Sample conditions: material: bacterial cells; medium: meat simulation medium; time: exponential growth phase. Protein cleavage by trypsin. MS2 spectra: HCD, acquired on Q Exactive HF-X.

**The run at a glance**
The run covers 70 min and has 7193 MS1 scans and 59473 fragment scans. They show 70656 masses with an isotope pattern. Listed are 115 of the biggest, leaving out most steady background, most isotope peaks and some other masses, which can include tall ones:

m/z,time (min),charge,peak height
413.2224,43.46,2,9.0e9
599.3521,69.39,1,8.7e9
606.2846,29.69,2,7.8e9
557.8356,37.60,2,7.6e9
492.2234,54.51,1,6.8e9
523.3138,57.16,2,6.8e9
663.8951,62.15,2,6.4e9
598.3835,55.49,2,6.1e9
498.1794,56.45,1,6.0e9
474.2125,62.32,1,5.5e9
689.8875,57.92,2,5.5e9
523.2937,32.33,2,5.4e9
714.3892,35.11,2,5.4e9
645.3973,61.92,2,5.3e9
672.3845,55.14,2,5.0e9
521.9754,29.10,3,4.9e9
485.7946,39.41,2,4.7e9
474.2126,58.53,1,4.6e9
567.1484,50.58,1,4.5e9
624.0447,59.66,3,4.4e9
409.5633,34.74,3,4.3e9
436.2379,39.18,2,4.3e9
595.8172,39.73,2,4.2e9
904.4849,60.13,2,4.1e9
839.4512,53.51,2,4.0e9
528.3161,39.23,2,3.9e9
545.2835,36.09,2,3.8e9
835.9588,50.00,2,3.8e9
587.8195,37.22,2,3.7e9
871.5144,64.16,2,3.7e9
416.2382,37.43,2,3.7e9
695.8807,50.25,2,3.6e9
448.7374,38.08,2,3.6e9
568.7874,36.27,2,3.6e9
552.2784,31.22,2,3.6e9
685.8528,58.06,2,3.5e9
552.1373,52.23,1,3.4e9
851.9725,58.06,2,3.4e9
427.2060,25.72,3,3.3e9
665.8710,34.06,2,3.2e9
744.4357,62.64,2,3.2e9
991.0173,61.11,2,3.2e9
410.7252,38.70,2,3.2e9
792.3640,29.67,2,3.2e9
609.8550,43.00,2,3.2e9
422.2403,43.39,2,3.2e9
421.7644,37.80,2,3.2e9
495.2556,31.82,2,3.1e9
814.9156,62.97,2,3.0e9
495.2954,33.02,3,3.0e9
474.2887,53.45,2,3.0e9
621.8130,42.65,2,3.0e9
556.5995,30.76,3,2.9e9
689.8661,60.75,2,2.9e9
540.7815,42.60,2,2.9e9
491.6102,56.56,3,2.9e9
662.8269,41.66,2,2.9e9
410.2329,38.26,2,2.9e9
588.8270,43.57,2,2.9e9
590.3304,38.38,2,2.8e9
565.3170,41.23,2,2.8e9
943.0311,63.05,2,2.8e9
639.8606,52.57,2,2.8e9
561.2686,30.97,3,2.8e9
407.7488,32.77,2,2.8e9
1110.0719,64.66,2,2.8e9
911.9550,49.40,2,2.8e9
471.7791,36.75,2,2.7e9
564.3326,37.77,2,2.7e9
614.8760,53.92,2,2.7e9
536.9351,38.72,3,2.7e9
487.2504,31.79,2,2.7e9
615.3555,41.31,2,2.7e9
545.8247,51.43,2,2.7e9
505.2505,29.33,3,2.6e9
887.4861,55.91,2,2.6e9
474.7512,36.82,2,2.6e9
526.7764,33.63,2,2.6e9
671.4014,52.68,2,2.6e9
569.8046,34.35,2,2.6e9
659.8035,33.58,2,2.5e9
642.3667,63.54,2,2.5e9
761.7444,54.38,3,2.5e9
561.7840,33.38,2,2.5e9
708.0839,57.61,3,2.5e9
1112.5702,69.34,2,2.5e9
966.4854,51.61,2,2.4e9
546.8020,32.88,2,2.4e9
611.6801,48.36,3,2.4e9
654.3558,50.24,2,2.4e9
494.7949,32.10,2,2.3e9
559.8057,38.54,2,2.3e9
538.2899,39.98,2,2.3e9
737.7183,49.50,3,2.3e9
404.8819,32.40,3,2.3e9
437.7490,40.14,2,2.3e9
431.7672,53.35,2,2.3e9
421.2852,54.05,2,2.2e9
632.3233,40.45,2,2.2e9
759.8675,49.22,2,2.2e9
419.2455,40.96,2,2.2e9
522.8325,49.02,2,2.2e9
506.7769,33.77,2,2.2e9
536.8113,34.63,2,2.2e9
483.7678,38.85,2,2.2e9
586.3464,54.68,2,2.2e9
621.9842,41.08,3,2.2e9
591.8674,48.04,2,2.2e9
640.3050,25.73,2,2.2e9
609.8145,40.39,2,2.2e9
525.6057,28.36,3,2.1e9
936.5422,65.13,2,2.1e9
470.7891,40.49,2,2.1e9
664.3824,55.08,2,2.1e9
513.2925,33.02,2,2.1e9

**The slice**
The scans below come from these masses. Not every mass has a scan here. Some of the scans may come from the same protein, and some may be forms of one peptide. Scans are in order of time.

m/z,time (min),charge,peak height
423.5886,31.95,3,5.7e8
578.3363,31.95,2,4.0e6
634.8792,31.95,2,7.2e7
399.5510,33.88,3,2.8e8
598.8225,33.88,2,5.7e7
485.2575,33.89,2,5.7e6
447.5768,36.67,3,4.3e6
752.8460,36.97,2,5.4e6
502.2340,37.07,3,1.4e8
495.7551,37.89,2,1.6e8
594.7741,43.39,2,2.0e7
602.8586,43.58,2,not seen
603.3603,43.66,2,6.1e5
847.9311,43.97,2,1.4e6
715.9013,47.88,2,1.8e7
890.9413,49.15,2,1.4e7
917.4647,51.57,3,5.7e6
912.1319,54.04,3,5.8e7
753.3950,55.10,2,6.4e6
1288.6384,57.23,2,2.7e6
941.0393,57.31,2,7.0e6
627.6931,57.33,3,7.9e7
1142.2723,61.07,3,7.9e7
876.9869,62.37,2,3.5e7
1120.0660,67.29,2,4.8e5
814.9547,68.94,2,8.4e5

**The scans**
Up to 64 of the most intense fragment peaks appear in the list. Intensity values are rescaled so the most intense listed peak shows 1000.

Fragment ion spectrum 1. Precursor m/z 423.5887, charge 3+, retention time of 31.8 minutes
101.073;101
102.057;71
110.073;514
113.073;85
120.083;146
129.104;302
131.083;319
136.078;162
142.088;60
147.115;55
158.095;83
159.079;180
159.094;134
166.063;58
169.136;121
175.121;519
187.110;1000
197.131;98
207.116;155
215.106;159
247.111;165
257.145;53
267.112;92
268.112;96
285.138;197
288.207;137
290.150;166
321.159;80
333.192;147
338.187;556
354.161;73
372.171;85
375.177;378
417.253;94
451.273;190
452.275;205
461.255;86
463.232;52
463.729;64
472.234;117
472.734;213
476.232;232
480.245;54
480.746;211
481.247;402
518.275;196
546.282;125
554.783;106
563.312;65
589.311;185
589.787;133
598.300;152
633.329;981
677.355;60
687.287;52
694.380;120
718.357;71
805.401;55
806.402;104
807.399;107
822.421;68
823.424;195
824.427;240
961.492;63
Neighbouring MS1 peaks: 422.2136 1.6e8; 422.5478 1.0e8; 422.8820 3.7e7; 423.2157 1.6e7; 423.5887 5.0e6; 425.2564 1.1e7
Top hit: IKPVLEAGQSAR
Certainty: high, 90%
Matched peaks: [(101.073, "Q immonium"), (102.057, "E immonium"), (158.095, "y1-NH3"), (175.121, "y1"), (333.192, "y3"), (461.255, "y4"), (518.275, "y5"), (589.311, "y6"), (718.357, "y7")]

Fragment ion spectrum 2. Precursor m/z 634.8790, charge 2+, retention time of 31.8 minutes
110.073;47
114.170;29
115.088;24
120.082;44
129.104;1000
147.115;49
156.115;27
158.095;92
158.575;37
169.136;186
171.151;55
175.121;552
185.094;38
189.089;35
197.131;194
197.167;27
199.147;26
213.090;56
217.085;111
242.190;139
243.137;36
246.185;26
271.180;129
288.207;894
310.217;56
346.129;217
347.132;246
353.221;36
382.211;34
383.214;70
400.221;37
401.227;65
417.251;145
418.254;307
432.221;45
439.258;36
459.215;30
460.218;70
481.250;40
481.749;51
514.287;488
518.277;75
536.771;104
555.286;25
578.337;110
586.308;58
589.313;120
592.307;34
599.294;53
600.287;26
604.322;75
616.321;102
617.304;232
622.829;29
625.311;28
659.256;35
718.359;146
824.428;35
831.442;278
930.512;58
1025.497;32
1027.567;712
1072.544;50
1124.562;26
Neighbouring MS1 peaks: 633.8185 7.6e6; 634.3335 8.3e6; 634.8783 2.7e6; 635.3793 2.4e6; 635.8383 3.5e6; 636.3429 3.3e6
The same neutral mass as scan 1, in a different charge state and at about the same time. The peaks in common include that scan's y1, y5, y6 and y7.
Top hit: IKPVLEAGQSAR
Certainty: very high, 99%
Matched peaks: [(158.095, "y1-NH3"), (175.121, "y1"), (242.190, "b2"), (310.217, "internal-PVL"), (439.258, "internal-PVLE"), (514.287, "y10++"), (518.277, "y5"), (578.337, "y11++"), (589.313, "y6"), (718.359, "y7"), (831.442, "y8"), (930.512, "y9"), (1027.567, "y10")]

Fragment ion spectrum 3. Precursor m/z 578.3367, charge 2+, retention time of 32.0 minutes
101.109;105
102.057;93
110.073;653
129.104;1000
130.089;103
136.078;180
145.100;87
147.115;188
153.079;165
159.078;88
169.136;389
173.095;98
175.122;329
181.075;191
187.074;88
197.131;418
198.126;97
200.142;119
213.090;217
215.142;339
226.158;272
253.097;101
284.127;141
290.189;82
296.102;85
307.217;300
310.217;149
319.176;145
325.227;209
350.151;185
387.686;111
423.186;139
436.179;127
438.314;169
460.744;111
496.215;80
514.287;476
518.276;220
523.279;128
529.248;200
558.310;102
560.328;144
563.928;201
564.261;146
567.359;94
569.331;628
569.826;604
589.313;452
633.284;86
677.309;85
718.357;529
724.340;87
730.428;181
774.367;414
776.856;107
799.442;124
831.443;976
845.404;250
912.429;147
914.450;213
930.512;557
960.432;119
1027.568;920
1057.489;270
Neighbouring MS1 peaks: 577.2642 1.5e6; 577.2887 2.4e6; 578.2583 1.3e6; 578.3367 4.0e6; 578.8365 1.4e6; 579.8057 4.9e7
Relative to scan 2, this peptide measures about 113.08 Da lighter. The two peak together, so the shorter may have broken off the longer in the ion source. The peaks in common include that scan's y1, y5, y6, y7, y8, y9, y10 and y10++.
Top hit: KPVLEAGQSAR
Certainty: very high, 99%
Matched peaks: [(101.109, "a1"), (102.057, "E immonium"), (159.078, "internal-SA"), (169.136, "internal-PV-CO"), (175.122, "y1"), (197.131, "internal-PV"), (226.158, "b2"), (307.217, "b3-H2O"), (310.217, "internal-PVL"), (325.227, "b3"), (438.314, "b4"), (514.287, "y10++"), (518.276, "y5"), (567.359, "b5"), (569.331, "parent-H2O++"), (569.826, "parent-NH3++"), (589.313, "y6"), (718.357, "y7"), (831.443, "y8"), (930.512, "y9"), (1027.568, "y10")]

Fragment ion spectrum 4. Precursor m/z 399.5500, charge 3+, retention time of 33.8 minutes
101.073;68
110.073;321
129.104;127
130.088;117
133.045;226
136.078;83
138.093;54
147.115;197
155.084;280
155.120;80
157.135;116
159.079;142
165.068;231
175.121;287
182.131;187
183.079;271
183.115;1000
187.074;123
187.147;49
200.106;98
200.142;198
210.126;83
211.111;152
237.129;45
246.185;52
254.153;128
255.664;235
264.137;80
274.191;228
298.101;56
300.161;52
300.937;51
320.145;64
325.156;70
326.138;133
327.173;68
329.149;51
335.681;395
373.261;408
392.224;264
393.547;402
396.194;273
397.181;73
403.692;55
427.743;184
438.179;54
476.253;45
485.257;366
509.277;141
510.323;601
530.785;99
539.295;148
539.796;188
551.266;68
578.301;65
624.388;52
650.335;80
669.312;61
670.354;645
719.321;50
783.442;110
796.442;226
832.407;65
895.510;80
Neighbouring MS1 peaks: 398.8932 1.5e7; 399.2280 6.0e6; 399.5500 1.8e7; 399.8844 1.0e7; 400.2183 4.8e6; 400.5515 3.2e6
Top hit: QVDAIC[Carbamidomethyl]HVVR
Certainty: very high, 99%
Matched peaks: [(101.073, "a1"), (110.073, "H immonium"), (133.045, "C(cam) immonium"), (159.079, "internal-DA-CO"), (175.121, "y1"), (187.074, "internal-DA"), (200.142, "a2"), (210.126, "b2-H2O"), (211.111, "b2-NH3"), (255.664, "y4++"), (274.191, "y2"), (298.101, "internal-C[Carbamidomethyl]H"), (300.161, "internal-DAI"), (325.156, "b3-H2O"), (326.138, "b3-NH3"), (335.681, "y5++"), (373.261, "y3"), (392.224, "y6++"), (393.547, "parent-H2O+++"), (396.194, "b4-H2O"), (397.181, "b4-NH3"), (403.692, "b7-H2O++"), (427.743, "y7++"), (476.253, "y8-H2O++"), (485.257, "y8++"), (509.277, "b5-H2O"), (510.323, "y4"), (669.312, "b6-H2O"), (670.354, "y5"), (783.442, "y6")]

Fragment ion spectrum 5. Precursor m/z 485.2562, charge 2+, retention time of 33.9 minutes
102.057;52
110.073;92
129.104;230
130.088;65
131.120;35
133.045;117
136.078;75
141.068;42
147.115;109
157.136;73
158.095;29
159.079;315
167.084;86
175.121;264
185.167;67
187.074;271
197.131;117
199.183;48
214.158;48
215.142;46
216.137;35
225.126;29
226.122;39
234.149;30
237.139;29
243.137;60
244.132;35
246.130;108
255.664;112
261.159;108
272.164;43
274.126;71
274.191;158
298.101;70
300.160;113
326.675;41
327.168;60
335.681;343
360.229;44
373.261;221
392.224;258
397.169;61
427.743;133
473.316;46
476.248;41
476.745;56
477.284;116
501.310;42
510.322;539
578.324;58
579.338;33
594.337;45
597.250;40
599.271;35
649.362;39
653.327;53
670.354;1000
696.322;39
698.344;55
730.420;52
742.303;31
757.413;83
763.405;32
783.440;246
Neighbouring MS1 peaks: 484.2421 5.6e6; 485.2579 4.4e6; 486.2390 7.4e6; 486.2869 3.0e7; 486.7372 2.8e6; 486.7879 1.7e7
Relative to scan 4, the neutral mass is about 227.13 Da lighter. The two peak together, so the shorter may have broken off the longer in the ion source. Shared peaks include that scan's y3, y4, y4++, y5, y5++, y6, y6++ and y7++.
Top hit: DAIC[Carbamidomethyl]HVVR
Certainty: very high, 99%
Matched peaks: [(110.073, "H immonium"), (133.045, "C(cam) immonium"), (158.095, "y1-NH3"), (159.079, "a2"), (175.121, "y1"), (187.074, "b2"), (237.139, "internal-HV"), (246.130, "internal-IC[Carbamidomethyl]-CO"), (255.664, "y4++"), (272.164, "a3"), (274.126, "internal-IC[Carbamidomethyl]"), (274.191, "y2"), (298.101, "internal-C[Carbamidomethyl]H"), (300.160, "b3"), (327.168, "y5-NH3++"), (335.681, "y5++"), (373.261, "y3"), (392.224, "y6++"), (397.169, "internal-C[Carbamidomethyl]HV"), (427.743, "y7++"), (476.248, "parent-H2O++"), (476.745, "parent-NH3++"), (510.322, "y4"), (597.250, "b5"), (653.327, "y5-NH3"), (670.354, "y5"), (696.322, "b6"), (783.440, "y6")]

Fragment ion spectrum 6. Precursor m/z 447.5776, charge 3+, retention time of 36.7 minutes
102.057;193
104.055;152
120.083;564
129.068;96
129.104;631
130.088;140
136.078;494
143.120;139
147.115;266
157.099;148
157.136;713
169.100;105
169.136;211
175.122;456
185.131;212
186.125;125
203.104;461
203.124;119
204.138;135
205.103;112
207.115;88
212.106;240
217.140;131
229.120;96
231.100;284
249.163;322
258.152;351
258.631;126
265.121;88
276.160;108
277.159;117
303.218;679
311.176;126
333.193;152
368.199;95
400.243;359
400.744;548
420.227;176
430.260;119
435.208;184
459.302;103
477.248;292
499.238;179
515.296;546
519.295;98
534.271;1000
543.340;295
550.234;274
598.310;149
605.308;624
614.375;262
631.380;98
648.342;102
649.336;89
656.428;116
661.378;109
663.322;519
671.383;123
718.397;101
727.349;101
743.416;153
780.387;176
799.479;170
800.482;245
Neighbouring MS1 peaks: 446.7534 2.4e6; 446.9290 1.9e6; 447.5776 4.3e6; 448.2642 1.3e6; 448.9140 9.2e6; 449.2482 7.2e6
Top hit: PNVGMVEVPDKR
Certainty: very high, 99%
Matched peaks: [(102.057, "E immonium"), (104.055, "M immonium"), (175.122, "y1"), (212.106, "b2"), (258.152, "y4++"), (303.218, "y2"), (311.176, "b3"), (368.199, "b4"), (499.238, "b5"), (515.296, "y4"), (598.310, "b6"), (614.375, "y5"), (727.349, "b7"), (743.416, "y6")]

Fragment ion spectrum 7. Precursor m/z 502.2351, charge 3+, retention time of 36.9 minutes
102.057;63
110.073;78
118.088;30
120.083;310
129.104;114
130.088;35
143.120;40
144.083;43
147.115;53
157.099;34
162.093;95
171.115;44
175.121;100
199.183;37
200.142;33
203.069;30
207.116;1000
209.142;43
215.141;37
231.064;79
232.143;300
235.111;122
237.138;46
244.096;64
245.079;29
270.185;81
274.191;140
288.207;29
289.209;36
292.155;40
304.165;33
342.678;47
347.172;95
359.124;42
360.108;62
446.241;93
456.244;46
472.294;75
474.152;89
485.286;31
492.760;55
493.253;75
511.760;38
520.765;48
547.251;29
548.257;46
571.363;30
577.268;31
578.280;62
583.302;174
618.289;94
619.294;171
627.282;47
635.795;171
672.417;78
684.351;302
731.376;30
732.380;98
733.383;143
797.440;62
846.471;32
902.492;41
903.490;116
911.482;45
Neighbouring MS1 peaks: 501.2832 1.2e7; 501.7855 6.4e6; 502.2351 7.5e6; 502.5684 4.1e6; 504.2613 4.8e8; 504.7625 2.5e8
Top hit: SFDDENITHVDGR
Certainty: very high, 99%
Matched peaks: [(102.057, "E immonium"), (110.073, "H immonium"), (120.083, "F immonium"), (175.121, "y1"), (203.069, "internal-DD-CO"), (207.116, "a2"), (209.142, "internal-HV-CO"), (215.141, "internal-IT"), (231.064, "internal-DD"), (232.143, "y2"), (235.111, "b2"), (237.138, "internal-HV"), (244.096, "internal-EN"), (245.079, "internal-DE"), (292.155, "y5++"), (342.678, "y6++"), (347.172, "y3"), (359.124, "internal-DEN"), (360.108, "internal-DDE"), (446.241, "y4"), (456.244, "y8++"), (474.152, "internal-DDEN"), (511.760, "y9-H2O++"), (520.765, "y9++"), (578.280, "y10++"), (583.302, "y5"), (627.282, "y11-NH3++"), (635.795, "y11++"), (684.351, "y6"), (797.440, "y7"), (911.482, "y8")]
Probable co-eluting peptide: VGLLANEER (2+), giving b2 157.099, b3 270.185, y2 304.165, y4 547.251, y5 618.289, y6 731.376

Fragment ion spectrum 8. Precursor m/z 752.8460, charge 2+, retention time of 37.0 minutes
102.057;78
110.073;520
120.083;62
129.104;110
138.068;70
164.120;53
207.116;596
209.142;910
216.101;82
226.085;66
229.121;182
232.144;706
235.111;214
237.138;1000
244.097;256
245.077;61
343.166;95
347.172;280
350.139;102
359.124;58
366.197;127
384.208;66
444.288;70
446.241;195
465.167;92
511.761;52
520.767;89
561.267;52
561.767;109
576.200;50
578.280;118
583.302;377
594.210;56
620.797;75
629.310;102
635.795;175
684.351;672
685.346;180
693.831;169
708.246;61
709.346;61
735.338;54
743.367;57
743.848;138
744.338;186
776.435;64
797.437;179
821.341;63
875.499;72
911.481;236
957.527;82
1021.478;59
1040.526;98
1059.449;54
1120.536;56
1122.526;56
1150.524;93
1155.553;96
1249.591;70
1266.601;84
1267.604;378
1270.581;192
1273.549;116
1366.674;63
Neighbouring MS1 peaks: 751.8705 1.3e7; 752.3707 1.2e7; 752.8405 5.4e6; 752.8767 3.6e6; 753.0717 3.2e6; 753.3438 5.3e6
Same neutral mass as scan 7, at another charge and at about the same time. Shared peaks include that scan's y4, y5, y6, y7, y8, y9++, y10++ and y11++.
Top hit: SFDDENITHVDGR
Certainty: very high, 99%
Matched peaks: [(102.057, "E immonium"), (110.073, "H immonium"), (120.083, "F immonium"), (207.116, "a2"), (209.142, "internal-HV-CO"), (216.101, "internal-EN-CO"), (226.085, "internal-EN-H2O"), (232.144, "y2"), (235.111, "b2"), (237.138, "internal-HV"), (244.097, "internal-EN"), (347.172, "y3"), (350.139, "b3"), (359.124, "internal-DEN"), (446.241, "y4"), (465.167, "b4"), (511.761, "y9-H2O++"), (520.767, "y9++"), (576.200, "b5-H2O"), (578.280, "y10++"), (583.302, "y5"), (594.210, "b5"), (635.795, "y11++"), (684.351, "y6"), (743.848, "parent-H2O++"), (744.338, "parent-NH3++"), (797.437, "y7"), (821.341, "b7"), (911.481, "y8"), (1040.526, "y9"), (1059.449, "b9"), (1155.553, "y10"), (1270.581, "y11"), (1273.549, "b11")]

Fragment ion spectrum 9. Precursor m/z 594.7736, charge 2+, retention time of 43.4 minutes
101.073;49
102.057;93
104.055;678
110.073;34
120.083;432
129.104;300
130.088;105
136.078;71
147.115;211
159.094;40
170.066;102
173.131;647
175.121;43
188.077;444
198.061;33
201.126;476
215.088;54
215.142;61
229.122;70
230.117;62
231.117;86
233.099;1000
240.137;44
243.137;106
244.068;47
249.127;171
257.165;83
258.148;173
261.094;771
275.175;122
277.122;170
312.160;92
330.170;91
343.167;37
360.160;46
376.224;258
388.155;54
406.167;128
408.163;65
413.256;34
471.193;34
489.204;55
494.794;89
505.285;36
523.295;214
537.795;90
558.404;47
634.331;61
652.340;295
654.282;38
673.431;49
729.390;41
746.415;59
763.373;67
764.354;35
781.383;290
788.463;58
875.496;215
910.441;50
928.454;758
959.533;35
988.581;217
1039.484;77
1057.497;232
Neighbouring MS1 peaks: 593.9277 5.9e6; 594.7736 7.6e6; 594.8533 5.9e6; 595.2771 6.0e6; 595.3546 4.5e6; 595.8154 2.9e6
Top hit: MEFEEFTQK
Certainty: very high, 99%
Matched peaks: [(101.073, "Q immonium"), (102.057, "E immonium"), (104.055, "M immonium"), (120.083, "F immonium"), (129.104, "y1-H2O"), (130.088, "y1-NH3"), (147.115, "y1"), (230.117, "internal-TQ"), (231.117, "internal-FT-H2O"), (233.099, "a2"), (249.127, "internal-FT"), (257.165, "y2-H2O"), (258.148, "y2-NH3"), (261.094, "b2"), (275.175, "y2"), (277.122, "internal-EF"), (376.224, "y3"), (388.155, "internal-EFE-H2O"), (406.167, "internal-EFE"), (408.163, "b3"), (505.285, "y4-H2O"), (523.295, "y4"), (634.331, "y5-H2O"), (652.340, "y5"), (763.373, "y6-H2O"), (764.354, "y6-NH3"), (781.383, "y6"), (910.441, "y7-H2O"), (928.454, "y7"), (1039.484, "y8-H2O"), (1057.497, "y8")]

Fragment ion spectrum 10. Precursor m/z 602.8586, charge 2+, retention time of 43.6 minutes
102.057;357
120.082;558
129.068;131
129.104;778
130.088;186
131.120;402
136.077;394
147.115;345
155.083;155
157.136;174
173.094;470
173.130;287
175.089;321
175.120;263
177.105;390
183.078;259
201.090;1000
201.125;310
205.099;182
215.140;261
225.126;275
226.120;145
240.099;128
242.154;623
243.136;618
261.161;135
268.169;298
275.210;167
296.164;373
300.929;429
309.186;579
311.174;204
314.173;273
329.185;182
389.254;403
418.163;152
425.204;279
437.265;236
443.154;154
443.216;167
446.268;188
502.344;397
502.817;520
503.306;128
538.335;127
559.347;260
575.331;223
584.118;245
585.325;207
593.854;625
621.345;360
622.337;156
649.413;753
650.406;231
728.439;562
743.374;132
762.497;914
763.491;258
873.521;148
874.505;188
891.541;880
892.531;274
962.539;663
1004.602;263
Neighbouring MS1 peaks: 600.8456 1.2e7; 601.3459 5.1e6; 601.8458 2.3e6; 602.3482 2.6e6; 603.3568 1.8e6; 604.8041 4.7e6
Top hit: EAIELFINKK
Certainty: very high, 99%
Matched peaks: [(102.057, "a1"), (120.082, "F immonium"), (129.104, "y1-H2O"), (130.088, "y1-NH3"), (147.115, "y1"), (173.094, "a2"), (183.078, "b2-H2O"), (201.090, "b2"), (215.140, "internal-IE-CO"), (225.126, "internal-IE-H2O"), (243.136, "internal-IE"), (261.161, "internal-LF"), (275.210, "y2"), (296.164, "b3-H2O"), (314.173, "b3"), (389.254, "y3"), (425.204, "b4-H2O"), (437.265, "y7-H2O++"), (443.216, "b4"), (446.268, "y7++"), (502.344, "y4"), (502.817, "y8++"), (503.306, "internal-FINK"), (538.335, "y9++"), (593.854, "parent-H2O++"), (649.413, "y5"), (762.497, "y6"), (873.521, "y7-H2O"), (874.505, "y7-NH3"), (891.541, "y7")]

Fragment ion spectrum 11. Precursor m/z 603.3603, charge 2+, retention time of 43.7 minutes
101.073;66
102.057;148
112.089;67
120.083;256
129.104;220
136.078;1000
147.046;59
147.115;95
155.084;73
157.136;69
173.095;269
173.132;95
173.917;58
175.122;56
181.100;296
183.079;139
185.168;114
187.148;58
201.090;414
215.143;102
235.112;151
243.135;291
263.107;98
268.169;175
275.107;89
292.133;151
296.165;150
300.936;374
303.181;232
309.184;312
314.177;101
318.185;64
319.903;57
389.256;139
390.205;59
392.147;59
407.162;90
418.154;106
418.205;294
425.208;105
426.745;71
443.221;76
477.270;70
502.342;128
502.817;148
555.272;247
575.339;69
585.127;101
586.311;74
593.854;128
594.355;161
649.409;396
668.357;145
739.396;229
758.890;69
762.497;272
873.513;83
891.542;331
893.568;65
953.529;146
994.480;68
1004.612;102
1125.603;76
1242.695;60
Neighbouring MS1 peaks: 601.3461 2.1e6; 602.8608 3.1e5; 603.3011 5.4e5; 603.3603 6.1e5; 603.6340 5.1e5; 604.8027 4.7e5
Top hit: EAIELFINKK picked at isotope +1
Certainty: very high, 99%
Matched peaks: [(102.057, "a1"), (120.083, "F immonium"), (129.104, "y1-H2O"), (147.115, "y1"), (173.095, "a2"), (183.079, "b2-H2O"), (201.090, "b2"), (296.165, "b3-H2O"), (314.177, "b3"), (389.256, "y3"), (390.205, "internal-ELF"), (425.208, "b4-H2O"), (443.221, "b4"), (502.342, "y4"), (502.817, "y8++"), (593.854, "parent-H2O++"), (594.355, "parent-H2O++ isotope"), (649.409, "y5"), (762.497, "y6"), (891.542, "y7")]

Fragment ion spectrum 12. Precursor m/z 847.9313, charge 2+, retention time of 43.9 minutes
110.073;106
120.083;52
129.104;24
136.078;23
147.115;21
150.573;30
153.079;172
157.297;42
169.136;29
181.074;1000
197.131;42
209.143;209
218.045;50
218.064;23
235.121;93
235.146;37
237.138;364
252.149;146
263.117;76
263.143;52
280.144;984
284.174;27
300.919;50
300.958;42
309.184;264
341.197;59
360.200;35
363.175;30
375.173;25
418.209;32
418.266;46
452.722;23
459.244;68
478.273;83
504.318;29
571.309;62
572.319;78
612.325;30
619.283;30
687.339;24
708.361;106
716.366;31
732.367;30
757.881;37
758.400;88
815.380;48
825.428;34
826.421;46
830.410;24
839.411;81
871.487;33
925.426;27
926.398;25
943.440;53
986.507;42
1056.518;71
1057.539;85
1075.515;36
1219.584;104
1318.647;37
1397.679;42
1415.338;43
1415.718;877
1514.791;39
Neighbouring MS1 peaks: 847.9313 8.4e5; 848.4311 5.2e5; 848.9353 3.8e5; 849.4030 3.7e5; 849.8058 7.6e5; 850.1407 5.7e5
Top hit: YVMDKADIWPATQR picked at isotope +1
Certainty: moderate, 65%
Matched peaks: [(136.078, "Y immonium"), (235.146, "a2"), (263.143, "b2"), (572.319, "y5"), (619.283, "b5-H2O"), (687.339, "b12-H2O++"), (716.366, "y12++"), (758.400, "y6"), (871.487, "y7"), (986.507, "y8"), (1057.539, "y9"), (1219.584, "b10")]

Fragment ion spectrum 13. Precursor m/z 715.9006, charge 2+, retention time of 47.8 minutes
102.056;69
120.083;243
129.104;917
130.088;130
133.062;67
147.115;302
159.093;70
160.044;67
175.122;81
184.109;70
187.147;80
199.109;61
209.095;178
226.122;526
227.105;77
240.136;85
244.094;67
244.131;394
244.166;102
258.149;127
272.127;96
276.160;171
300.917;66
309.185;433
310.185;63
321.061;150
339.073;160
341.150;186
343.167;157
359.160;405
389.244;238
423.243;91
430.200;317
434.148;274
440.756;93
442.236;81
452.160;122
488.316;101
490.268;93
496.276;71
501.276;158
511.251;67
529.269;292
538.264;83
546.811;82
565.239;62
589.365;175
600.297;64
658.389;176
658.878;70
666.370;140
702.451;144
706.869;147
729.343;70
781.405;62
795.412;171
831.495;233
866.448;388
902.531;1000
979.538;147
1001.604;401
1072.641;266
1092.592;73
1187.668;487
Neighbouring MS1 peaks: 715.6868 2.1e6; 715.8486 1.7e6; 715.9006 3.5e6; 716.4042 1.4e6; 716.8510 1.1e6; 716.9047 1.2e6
Top hit: DKDAVAELTVLEK
Certainty: very high, 99%
Matched peaks: [(102.056, "E immonium"), (129.104, "y1-H2O"), (130.088, "y1-NH3"), (147.115, "y1"), (226.122, "b2-H2O"), (227.105, "b2-NH3"), (244.131, "b2"), (258.149, "y2-H2O"), (276.160, "y2"), (341.150, "b3-H2O"), (359.160, "b3"), (389.244, "y3"), (430.200, "b4"), (488.316, "y4"), (501.276, "a5"), (529.269, "b5"), (589.365, "y5"), (658.389, "y12++"), (702.451, "y6"), (831.495, "y7"), (902.531, "y8"), (1001.604, "y9"), (1072.641, "y10"), (1187.668, "y11")]

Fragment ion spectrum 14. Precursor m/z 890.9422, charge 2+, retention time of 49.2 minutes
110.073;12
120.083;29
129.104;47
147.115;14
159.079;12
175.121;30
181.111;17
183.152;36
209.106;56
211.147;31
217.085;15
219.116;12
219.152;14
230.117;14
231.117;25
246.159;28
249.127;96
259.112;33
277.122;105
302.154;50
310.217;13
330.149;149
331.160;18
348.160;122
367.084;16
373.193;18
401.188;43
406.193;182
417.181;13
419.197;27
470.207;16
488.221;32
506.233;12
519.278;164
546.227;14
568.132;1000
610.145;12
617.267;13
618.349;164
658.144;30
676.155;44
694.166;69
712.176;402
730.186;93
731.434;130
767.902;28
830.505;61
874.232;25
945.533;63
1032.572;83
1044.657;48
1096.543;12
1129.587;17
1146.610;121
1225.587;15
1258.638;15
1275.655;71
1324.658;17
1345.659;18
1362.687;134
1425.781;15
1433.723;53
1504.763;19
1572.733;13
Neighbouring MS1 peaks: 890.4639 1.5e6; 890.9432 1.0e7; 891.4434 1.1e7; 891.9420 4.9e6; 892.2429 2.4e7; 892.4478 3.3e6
Top hit: EFAASENSDVIVIC[Carbamidomethyl]AR
Certainty: very high, 99%
Matched peaks: [(120.083, "F immonium"), (159.079, "internal-AS"), (175.121, "y1"), (217.085, "internal-SE"), (219.116, "internal-FA"), (230.117, "internal-AAS"), (246.159, "y2"), (249.127, "a2"), (259.112, "b2-H2O"), (277.122, "b2"), (330.149, "b3-H2O"), (348.160, "b3"), (373.193, "internal-VIC[Carbamidomethyl]"), (401.188, "b4-H2O"), (406.193, "y3"), (419.197, "b4"), (488.221, "b5-H2O"), (506.233, "b5"), (519.278, "y4"), (617.267, "b6-H2O"), (618.349, "y5"), (731.434, "y6"), (830.505, "y7"), (945.533, "y8"), (1032.572, "y9"), (1129.587, "y10-NH3"), (1146.610, "y10"), (1258.638, "y11-NH3"), (1275.655, "y11"), (1345.659, "y12-NH3"), (1362.687, "y12"), (1433.723, "y13"), (1504.763, "y14")]

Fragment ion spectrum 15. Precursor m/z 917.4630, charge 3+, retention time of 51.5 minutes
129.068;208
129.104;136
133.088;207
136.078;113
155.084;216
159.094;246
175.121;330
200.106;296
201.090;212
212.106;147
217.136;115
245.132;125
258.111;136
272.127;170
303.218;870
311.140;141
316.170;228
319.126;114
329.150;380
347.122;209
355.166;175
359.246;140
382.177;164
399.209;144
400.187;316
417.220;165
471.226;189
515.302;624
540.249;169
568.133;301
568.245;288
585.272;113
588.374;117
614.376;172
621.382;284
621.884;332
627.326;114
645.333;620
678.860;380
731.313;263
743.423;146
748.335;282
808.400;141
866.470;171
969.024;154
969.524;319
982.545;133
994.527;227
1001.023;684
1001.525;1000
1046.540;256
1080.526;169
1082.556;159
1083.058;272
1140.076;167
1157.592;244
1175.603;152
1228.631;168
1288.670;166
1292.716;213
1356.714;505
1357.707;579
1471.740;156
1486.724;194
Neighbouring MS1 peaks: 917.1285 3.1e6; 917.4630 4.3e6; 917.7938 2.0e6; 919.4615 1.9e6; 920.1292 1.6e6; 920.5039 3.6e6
Top hit: AGAEAANYPFATIDPNVGM[Oxidation]VEVPDKR picked at isotope +2
Certainty: very high, 99%
Matched peaks: [(129.068, "b2"), (136.078, "Y immonium"), (175.121, "y1"), (200.106, "b3"), (201.090, "internal-AE"), (212.106, "internal-PN"), (217.136, "internal-PF-CO"), (245.132, "internal-PF"), (258.111, "internal-GAE"), (272.127, "internal-AEA"), (303.218, "y2"), (311.140, "b4-H2O"), (316.170, "internal-PFA"), (329.150, "b4"), (382.177, "b5-H2O"), (400.187, "b5"), (417.220, "internal-PFAT"), (471.226, "b6"), (515.302, "y4"), (568.245, "b7-NH3"), (585.272, "b7"), (614.376, "y5"), (645.333, "internal-PFATID"), (678.860, "y12++"), (731.313, "b8-NH3"), (748.335, "b8"), (969.024, "y18-CH4SO++"), (969.524, "y18-CH4SO++ isotope"), (982.545, "y9-CH4SO"), (1001.023, "y18++"), (1001.525, "y18++ isotope"), (1046.540, "y9"), (1082.556, "y19++"), (1083.058, "y19++ isotope"), (1292.716, "y12-CH4SO"), (1356.714, "y12"), (1357.707, "y12 isotope"), (1471.740, "y13")]

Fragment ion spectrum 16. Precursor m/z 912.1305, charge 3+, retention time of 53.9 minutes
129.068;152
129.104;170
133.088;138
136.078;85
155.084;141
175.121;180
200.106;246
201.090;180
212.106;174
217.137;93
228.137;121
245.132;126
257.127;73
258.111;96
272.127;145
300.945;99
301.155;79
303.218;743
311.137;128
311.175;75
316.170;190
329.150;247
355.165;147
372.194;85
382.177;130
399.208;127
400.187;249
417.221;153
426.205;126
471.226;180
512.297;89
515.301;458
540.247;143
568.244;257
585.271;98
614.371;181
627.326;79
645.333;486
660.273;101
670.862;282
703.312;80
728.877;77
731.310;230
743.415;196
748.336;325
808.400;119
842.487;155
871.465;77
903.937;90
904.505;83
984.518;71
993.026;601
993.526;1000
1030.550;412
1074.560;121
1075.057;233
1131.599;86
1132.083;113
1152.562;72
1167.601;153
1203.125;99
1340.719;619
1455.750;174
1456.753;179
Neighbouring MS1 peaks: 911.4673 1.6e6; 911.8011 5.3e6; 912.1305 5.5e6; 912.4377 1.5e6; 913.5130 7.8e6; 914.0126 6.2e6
Top hit: AGAEAANYPFATIDPNVGMVEVPDKR picked at isotope +2
Certainty: very high, 99%
Matched peaks: [(129.068, "b2"), (136.078, "Y immonium"), (175.121, "y1"), (200.106, "b3"), (201.090, "internal-AE"), (212.106, "internal-PN"), (217.137, "internal-PF-CO"), (245.132, "internal-PF"), (257.127, "internal-AAN"), (258.111, "internal-GAE"), (272.127, "internal-AEA"), (301.155, "a4"), (303.218, "y2"), (311.137, "b4-H2O"), (311.175, "internal-PNV"), (316.170, "internal-PFA"), (329.150, "b4"), (372.194, "a5"), (382.177, "b5-H2O"), (400.187, "b5"), (417.221, "internal-PFAT"), (426.205, "internal-DPNV"), (471.226, "b6"), (515.301, "y4"), (568.244, "b7-NH3"), (585.271, "b7"), (614.371, "y5"), (645.333, "internal-PFATID"), (670.862, "y12++"), (731.310, "b8-NH3"), (743.415, "y6"), (748.336, "b8"), (842.487, "y7"), (984.518, "y18-NH3++"), (993.026, "y18++"), (993.526, "y18++ isotope"), (1030.550, "y9"), (1074.560, "y19++"), (1075.057, "y19++ isotope"), (1340.719, "y12"), (1455.750, "y13"), (1456.753, "y13 isotope")]

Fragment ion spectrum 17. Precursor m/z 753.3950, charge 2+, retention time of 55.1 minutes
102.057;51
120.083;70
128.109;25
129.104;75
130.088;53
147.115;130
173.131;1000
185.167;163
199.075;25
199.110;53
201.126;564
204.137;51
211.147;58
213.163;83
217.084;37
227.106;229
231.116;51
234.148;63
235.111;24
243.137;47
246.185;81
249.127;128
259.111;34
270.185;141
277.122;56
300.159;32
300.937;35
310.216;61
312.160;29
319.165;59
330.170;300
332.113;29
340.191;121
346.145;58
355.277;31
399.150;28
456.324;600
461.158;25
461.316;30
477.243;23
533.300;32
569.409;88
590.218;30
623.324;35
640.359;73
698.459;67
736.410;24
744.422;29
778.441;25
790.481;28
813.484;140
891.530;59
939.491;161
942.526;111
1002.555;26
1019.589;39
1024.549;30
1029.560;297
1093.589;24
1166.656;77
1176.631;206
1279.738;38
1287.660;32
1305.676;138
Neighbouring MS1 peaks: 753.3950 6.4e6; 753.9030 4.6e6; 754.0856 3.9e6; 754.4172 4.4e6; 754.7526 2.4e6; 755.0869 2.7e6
Top hit: SIEFSEDELPLVK
Certainty: high, 90%
Matched peaks: [(102.057, "E immonium"), (120.083, "F immonium"), (129.104, "y1-H2O"), (130.088, "y1-NH3"), (147.115, "y1"), (173.131, "a2"), (185.167, "internal-LV-CO"), (199.075, "internal-SE-H2O"), (201.126, "b2"), (211.147, "internal-LP"), (213.163, "internal-LV"), (217.084, "internal-SE"), (235.111, "internal-FS"), (243.137, "internal-IE"), (246.185, "y2"), (249.127, "internal-EF-CO"), (259.111, "internal-EF-H2O"), (277.122, "internal-EF"), (310.216, "internal-PLV"), (312.160, "b3-H2O"), (330.170, "b3"), (332.113, "internal-SED"), (340.191, "internal-ELP"), (456.324, "y4"), (461.158, "internal-SEDE"), (477.243, "b4"), (569.409, "y5"), (698.459, "y6"), (813.484, "y7"), (942.526, "y8"), (1029.560, "y9"), (1176.631, "y10"), (1287.660, "y11-H2O"), (1305.676, "y11")]

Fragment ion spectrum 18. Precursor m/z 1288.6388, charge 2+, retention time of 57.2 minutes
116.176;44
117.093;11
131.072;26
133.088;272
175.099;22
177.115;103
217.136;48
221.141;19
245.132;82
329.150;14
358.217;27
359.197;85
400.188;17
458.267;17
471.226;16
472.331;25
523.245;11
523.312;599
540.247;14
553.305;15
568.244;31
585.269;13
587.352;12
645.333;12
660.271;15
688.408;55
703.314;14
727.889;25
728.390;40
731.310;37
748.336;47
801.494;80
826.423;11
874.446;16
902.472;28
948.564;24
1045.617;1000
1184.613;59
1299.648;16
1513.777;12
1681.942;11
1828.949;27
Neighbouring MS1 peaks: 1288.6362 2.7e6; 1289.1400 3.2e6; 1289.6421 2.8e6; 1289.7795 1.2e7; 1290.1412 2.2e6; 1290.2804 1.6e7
Top hit: AGAEAANYPFATIDPNVGMVEVPDK
Certainty: high, 90%
Matched peaks: [(329.150, "b4"), (359.197, "y3"), (400.188, "b5"), (458.267, "y4"), (471.226, "b6"), (568.244, "b7-NH3"), (585.269, "b7"), (731.310, "b8-NH3"), (748.336, "b8"), (874.446, "y8"), (1184.613, "y11"), (1299.648, "y12"), (1513.777, "y14"), (1828.949, "y17")]

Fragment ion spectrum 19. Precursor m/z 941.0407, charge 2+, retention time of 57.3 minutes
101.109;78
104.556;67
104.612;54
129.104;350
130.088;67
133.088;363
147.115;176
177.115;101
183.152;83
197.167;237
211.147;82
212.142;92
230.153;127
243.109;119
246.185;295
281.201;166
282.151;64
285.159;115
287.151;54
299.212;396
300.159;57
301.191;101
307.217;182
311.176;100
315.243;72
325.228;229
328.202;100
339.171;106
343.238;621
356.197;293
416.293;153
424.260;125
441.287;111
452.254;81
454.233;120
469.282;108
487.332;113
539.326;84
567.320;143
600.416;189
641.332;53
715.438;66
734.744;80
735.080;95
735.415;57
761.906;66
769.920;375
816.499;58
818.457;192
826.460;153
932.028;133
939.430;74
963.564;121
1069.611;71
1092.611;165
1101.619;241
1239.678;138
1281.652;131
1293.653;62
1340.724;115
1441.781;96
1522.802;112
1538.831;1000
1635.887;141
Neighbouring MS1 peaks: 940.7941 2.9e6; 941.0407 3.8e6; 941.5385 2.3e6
Top hit: KTIPTTFEFTDIAGIVK
Certainty: high, 90%
Matched peaks: [(101.109, "a1"), (129.104, "y1-H2O"), (130.088, "y1-NH3"), (147.115, "y1"), (183.152, "internal-IP-CO"), (211.147, "internal-IP"), (212.142, "b2-H2O"), (230.153, "b2"), (246.185, "y2"), (282.151, "internal-PTT-H2O"), (300.159, "internal-PTT"), (315.243, "a3"), (325.228, "b3-H2O"), (343.238, "b3"), (416.293, "y4"), (487.332, "y5"), (600.416, "y6"), (641.332, "b11++"), (715.438, "y7"), (761.906, "b14++"), (769.920, "y14++"), (816.499, "y8"), (826.460, "y15++"), (932.028, "parent-H2O++"), (963.564, "y9"), (1092.611, "y10"), (1239.678, "y11"), (1281.652, "b11"), (1340.724, "y12"), (1441.781, "y13"), (1522.802, "b14"), (1538.831, "y14"), (1635.887, "b15")]

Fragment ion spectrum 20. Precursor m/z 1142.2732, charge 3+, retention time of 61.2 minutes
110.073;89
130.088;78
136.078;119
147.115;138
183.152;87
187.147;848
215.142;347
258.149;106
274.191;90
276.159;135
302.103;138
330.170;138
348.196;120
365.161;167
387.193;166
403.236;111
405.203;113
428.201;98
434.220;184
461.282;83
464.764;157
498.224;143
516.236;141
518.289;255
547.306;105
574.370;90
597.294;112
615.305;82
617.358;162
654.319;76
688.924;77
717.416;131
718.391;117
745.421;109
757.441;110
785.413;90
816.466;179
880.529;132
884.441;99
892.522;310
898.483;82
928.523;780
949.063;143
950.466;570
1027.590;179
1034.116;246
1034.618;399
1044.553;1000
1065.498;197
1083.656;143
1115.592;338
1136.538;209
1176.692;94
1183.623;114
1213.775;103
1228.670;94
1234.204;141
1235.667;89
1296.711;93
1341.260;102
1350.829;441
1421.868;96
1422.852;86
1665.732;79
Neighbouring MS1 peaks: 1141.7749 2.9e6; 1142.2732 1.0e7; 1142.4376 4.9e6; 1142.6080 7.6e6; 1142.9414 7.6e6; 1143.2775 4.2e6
Top hit: SLFLLTTKPVLYVANVGEEDVADPSNNEYVK
Certainty: high, 90%
Matched peaks: [(130.088, "y1-NH3"), (136.078, "Y immonium"), (147.115, "y1"), (348.196, "b3"), (461.282, "b4"), (574.370, "b5"), (688.924, "b12++"), (880.529, "b16++"), (950.466, "y8"), (1065.498, "y9"), (1083.656, "b10-NH3"), (1136.538, "y10"), (1213.775, "b11"), (1665.732, "y15")]

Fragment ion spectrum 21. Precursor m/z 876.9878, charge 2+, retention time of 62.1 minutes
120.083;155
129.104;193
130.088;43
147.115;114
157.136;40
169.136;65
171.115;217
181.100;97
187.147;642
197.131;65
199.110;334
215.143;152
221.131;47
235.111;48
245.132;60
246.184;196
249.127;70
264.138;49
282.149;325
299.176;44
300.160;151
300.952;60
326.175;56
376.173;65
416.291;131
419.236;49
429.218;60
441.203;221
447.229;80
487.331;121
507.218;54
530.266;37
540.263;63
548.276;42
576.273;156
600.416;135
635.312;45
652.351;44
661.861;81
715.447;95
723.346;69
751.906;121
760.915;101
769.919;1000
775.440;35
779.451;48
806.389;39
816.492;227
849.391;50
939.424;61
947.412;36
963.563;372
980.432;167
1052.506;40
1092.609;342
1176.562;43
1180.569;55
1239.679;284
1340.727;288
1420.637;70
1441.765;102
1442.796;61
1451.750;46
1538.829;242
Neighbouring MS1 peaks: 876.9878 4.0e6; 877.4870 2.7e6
Relative to scan 19, the neutral mass is about 128.11 Da lighter. Recurring here: that scan's y8, y9, y10, y11, y12, y13, y14 and y14++.
Top hit: TIPTTFEFTDIAGIVK
Certainty: very high, 99%
Matched peaks: [(120.083, "F immonium"), (129.104, "y1-H2O"), (130.088, "y1-NH3"), (147.115, "y1"), (171.115, "internal-GI"), (181.100, "internal-PT-H2O"), (187.147, "a2"), (197.131, "b2-H2O"), (199.110, "internal-PT"), (215.143, "b2"), (221.131, "internal-TF-CO"), (246.184, "y2"), (249.127, "internal-TF"), (282.149, "internal-PTT-H2O"), (300.160, "internal-PTT"), (416.291, "y4"), (447.229, "internal-PTTF"), (487.331, "y5"), (576.273, "internal-PTTFE"), (600.416, "y6"), (661.861, "y12-H2O++"), (715.447, "y7"), (723.346, "internal-PTTFEF"), (760.915, "y14-H2O++"), (769.919, "y14++"), (816.492, "y8"), (963.563, "y9"), (1092.609, "y10"), (1239.679, "y11"), (1340.727, "y12"), (1441.765, "y13"), (1538.829, "y14")]

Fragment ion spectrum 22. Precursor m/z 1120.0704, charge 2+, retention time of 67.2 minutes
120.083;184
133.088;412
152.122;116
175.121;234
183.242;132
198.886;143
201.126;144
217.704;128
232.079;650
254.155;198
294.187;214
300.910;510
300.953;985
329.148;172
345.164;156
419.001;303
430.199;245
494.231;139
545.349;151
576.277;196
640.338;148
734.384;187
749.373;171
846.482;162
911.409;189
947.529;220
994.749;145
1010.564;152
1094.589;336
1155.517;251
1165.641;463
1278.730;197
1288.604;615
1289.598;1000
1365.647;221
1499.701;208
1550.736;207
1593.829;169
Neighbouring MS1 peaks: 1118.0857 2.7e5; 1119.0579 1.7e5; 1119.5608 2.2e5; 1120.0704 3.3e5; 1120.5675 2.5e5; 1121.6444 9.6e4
Top hit: EWTVEEDALAFTSDVGLISR picked at isotope +1
Certainty: high, 90%
Matched peaks: [(120.083, "F immonium"), (175.121, "y1"), (545.349, "y5"), (846.482, "y8"), (947.529, "y9"), (1094.589, "y10"), (1165.641, "y11"), (1278.730, "y12"), (1593.829, "y15")]

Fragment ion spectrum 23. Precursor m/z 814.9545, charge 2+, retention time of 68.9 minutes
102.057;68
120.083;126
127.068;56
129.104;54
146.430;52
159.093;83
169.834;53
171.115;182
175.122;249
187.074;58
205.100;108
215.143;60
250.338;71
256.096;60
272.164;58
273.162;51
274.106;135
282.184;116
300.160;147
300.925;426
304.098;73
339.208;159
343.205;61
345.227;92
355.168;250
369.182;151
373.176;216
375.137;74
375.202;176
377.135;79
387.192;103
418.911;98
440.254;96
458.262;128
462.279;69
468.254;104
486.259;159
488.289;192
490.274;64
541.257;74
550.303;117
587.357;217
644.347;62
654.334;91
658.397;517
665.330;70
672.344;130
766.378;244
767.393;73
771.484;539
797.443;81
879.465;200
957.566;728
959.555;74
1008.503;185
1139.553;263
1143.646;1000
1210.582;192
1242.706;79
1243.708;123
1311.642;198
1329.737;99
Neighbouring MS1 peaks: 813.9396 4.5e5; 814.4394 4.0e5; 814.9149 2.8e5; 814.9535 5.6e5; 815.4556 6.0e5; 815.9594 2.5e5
Top hit: IGESVWWLAVLAER
Certainty: very high, 99%
Matched peaks: [(102.057, "E immonium"), (159.093, "W immonium"), (171.115, "b2"), (175.122, "y1"), (187.074, "internal-GE"), (256.096, "internal-GES-H2O"), (272.164, "a3"), (274.106, "internal-GES"), (300.160, "b3"), (369.182, "b4-H2O"), (373.176, "internal-GESV"), (375.202, "y3"), (387.192, "b4"), (468.254, "b5-H2O"), (486.259, "b5"), (488.289, "y4"), (587.357, "y5"), (644.347, "a6"), (654.334, "b6-H2O"), (658.397, "y6"), (672.344, "b6"), (771.484, "y7"), (957.566, "y8"), (1143.646, "y9"), (1242.706, "y10"), (1329.737, "y11")]
Probable co-eluting peptide: FGITAMEITDEVFR (2+), giving b2 205.100, b5 490.274, y4 550.303, y5 665.330, y6 766.378, y7 879.465, y9 1139.553, y11 1311.642

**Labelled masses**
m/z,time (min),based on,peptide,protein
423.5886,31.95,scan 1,IKPVLEAGQSAR,ychF
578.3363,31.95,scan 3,KPVLEAGQSAR,ychF
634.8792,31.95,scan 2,IKPVLEAGQSAR,ychF
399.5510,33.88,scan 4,QVDAIC[Carbamidomethyl]HVVR,ychF
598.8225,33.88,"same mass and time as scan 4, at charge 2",QVDAIC[Carbamidomethyl]HVVR,ychF
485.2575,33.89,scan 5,DAIC[Carbamidomethyl]HVVR,ychF
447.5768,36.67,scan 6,PNVGMVEVPDKR,ychF
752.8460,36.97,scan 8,SFDDENITHVDGR,ychF
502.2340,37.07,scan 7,SFDDENITHVDGR,ychF
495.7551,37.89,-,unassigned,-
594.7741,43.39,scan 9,MEFEEFTQK,MazG-like protein (A0A7Z8G3U6)
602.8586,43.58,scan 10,EAIELFINKK,MazG-like protein (A0A7Z8G3U6)
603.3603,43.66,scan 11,EAIELFINKK picked at isotope +1,MazG-like protein (A0A7Z8G3U6)
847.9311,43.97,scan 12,YVMDKADIWPATQR picked at isotope +1 (uncertain),"MazG-like protein (A0A7Z8G3U6), if the peptide is right"
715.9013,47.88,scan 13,DKDAVAELTVLEK,ychF
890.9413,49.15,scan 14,EFAASENSDVIVIC[Carbamidomethyl]AR,ychF
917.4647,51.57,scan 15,AGAEAANYPFATIDPNVGM[Oxidation]VEVPDKR picked at isotope +2,ychF
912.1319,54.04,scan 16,AGAEAANYPFATIDPNVGMVEVPDKR picked at isotope +2,ychF
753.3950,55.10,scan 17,SIEFSEDELPLVK,ychF
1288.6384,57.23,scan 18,AGAEAANYPFATIDPNVGMVEVPDK,ychF
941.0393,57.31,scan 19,KTIPTTFEFTDIAGIVK,ychF
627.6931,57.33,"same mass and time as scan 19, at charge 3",KTIPTTFEFTDIAGIVK,ychF
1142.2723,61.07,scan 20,SLFLLTTKPVLYVANVGEEDVADPSNNEYVK,ychF
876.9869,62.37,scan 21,TIPTTFEFTDIAGIVK,ychF
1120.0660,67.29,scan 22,EWTVEEDALAFTSDVGLISR picked at isotope +1,MazG-like protein (A0A7Z8G3U6)
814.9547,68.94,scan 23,IGESVWWLAVLAER,MazG-like protein (A0A7Z8G3U6)

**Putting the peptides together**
- Scans 1, 2, 3, 4, 5, 6, 7, 8, 13, 14, 15, 16, 17, 18, 19, 20 and 21: 14 peptides of Ribosome-binding ATPase YchF (ychF, A0A2R8A441). These scans cover residues 25-50, 62-78, 96-118, 155-223 and 227-242 of its 366 residues.
- Scans 9, 10, 11, 22 and 23: 4 peptides of MazG-like protein (CKN69_09095, A0A7Z8G3U6). These scans cover residues 1-9, 28-47, 70-83 and 90-99 of its 104 residues. Scan 12 may belong here too.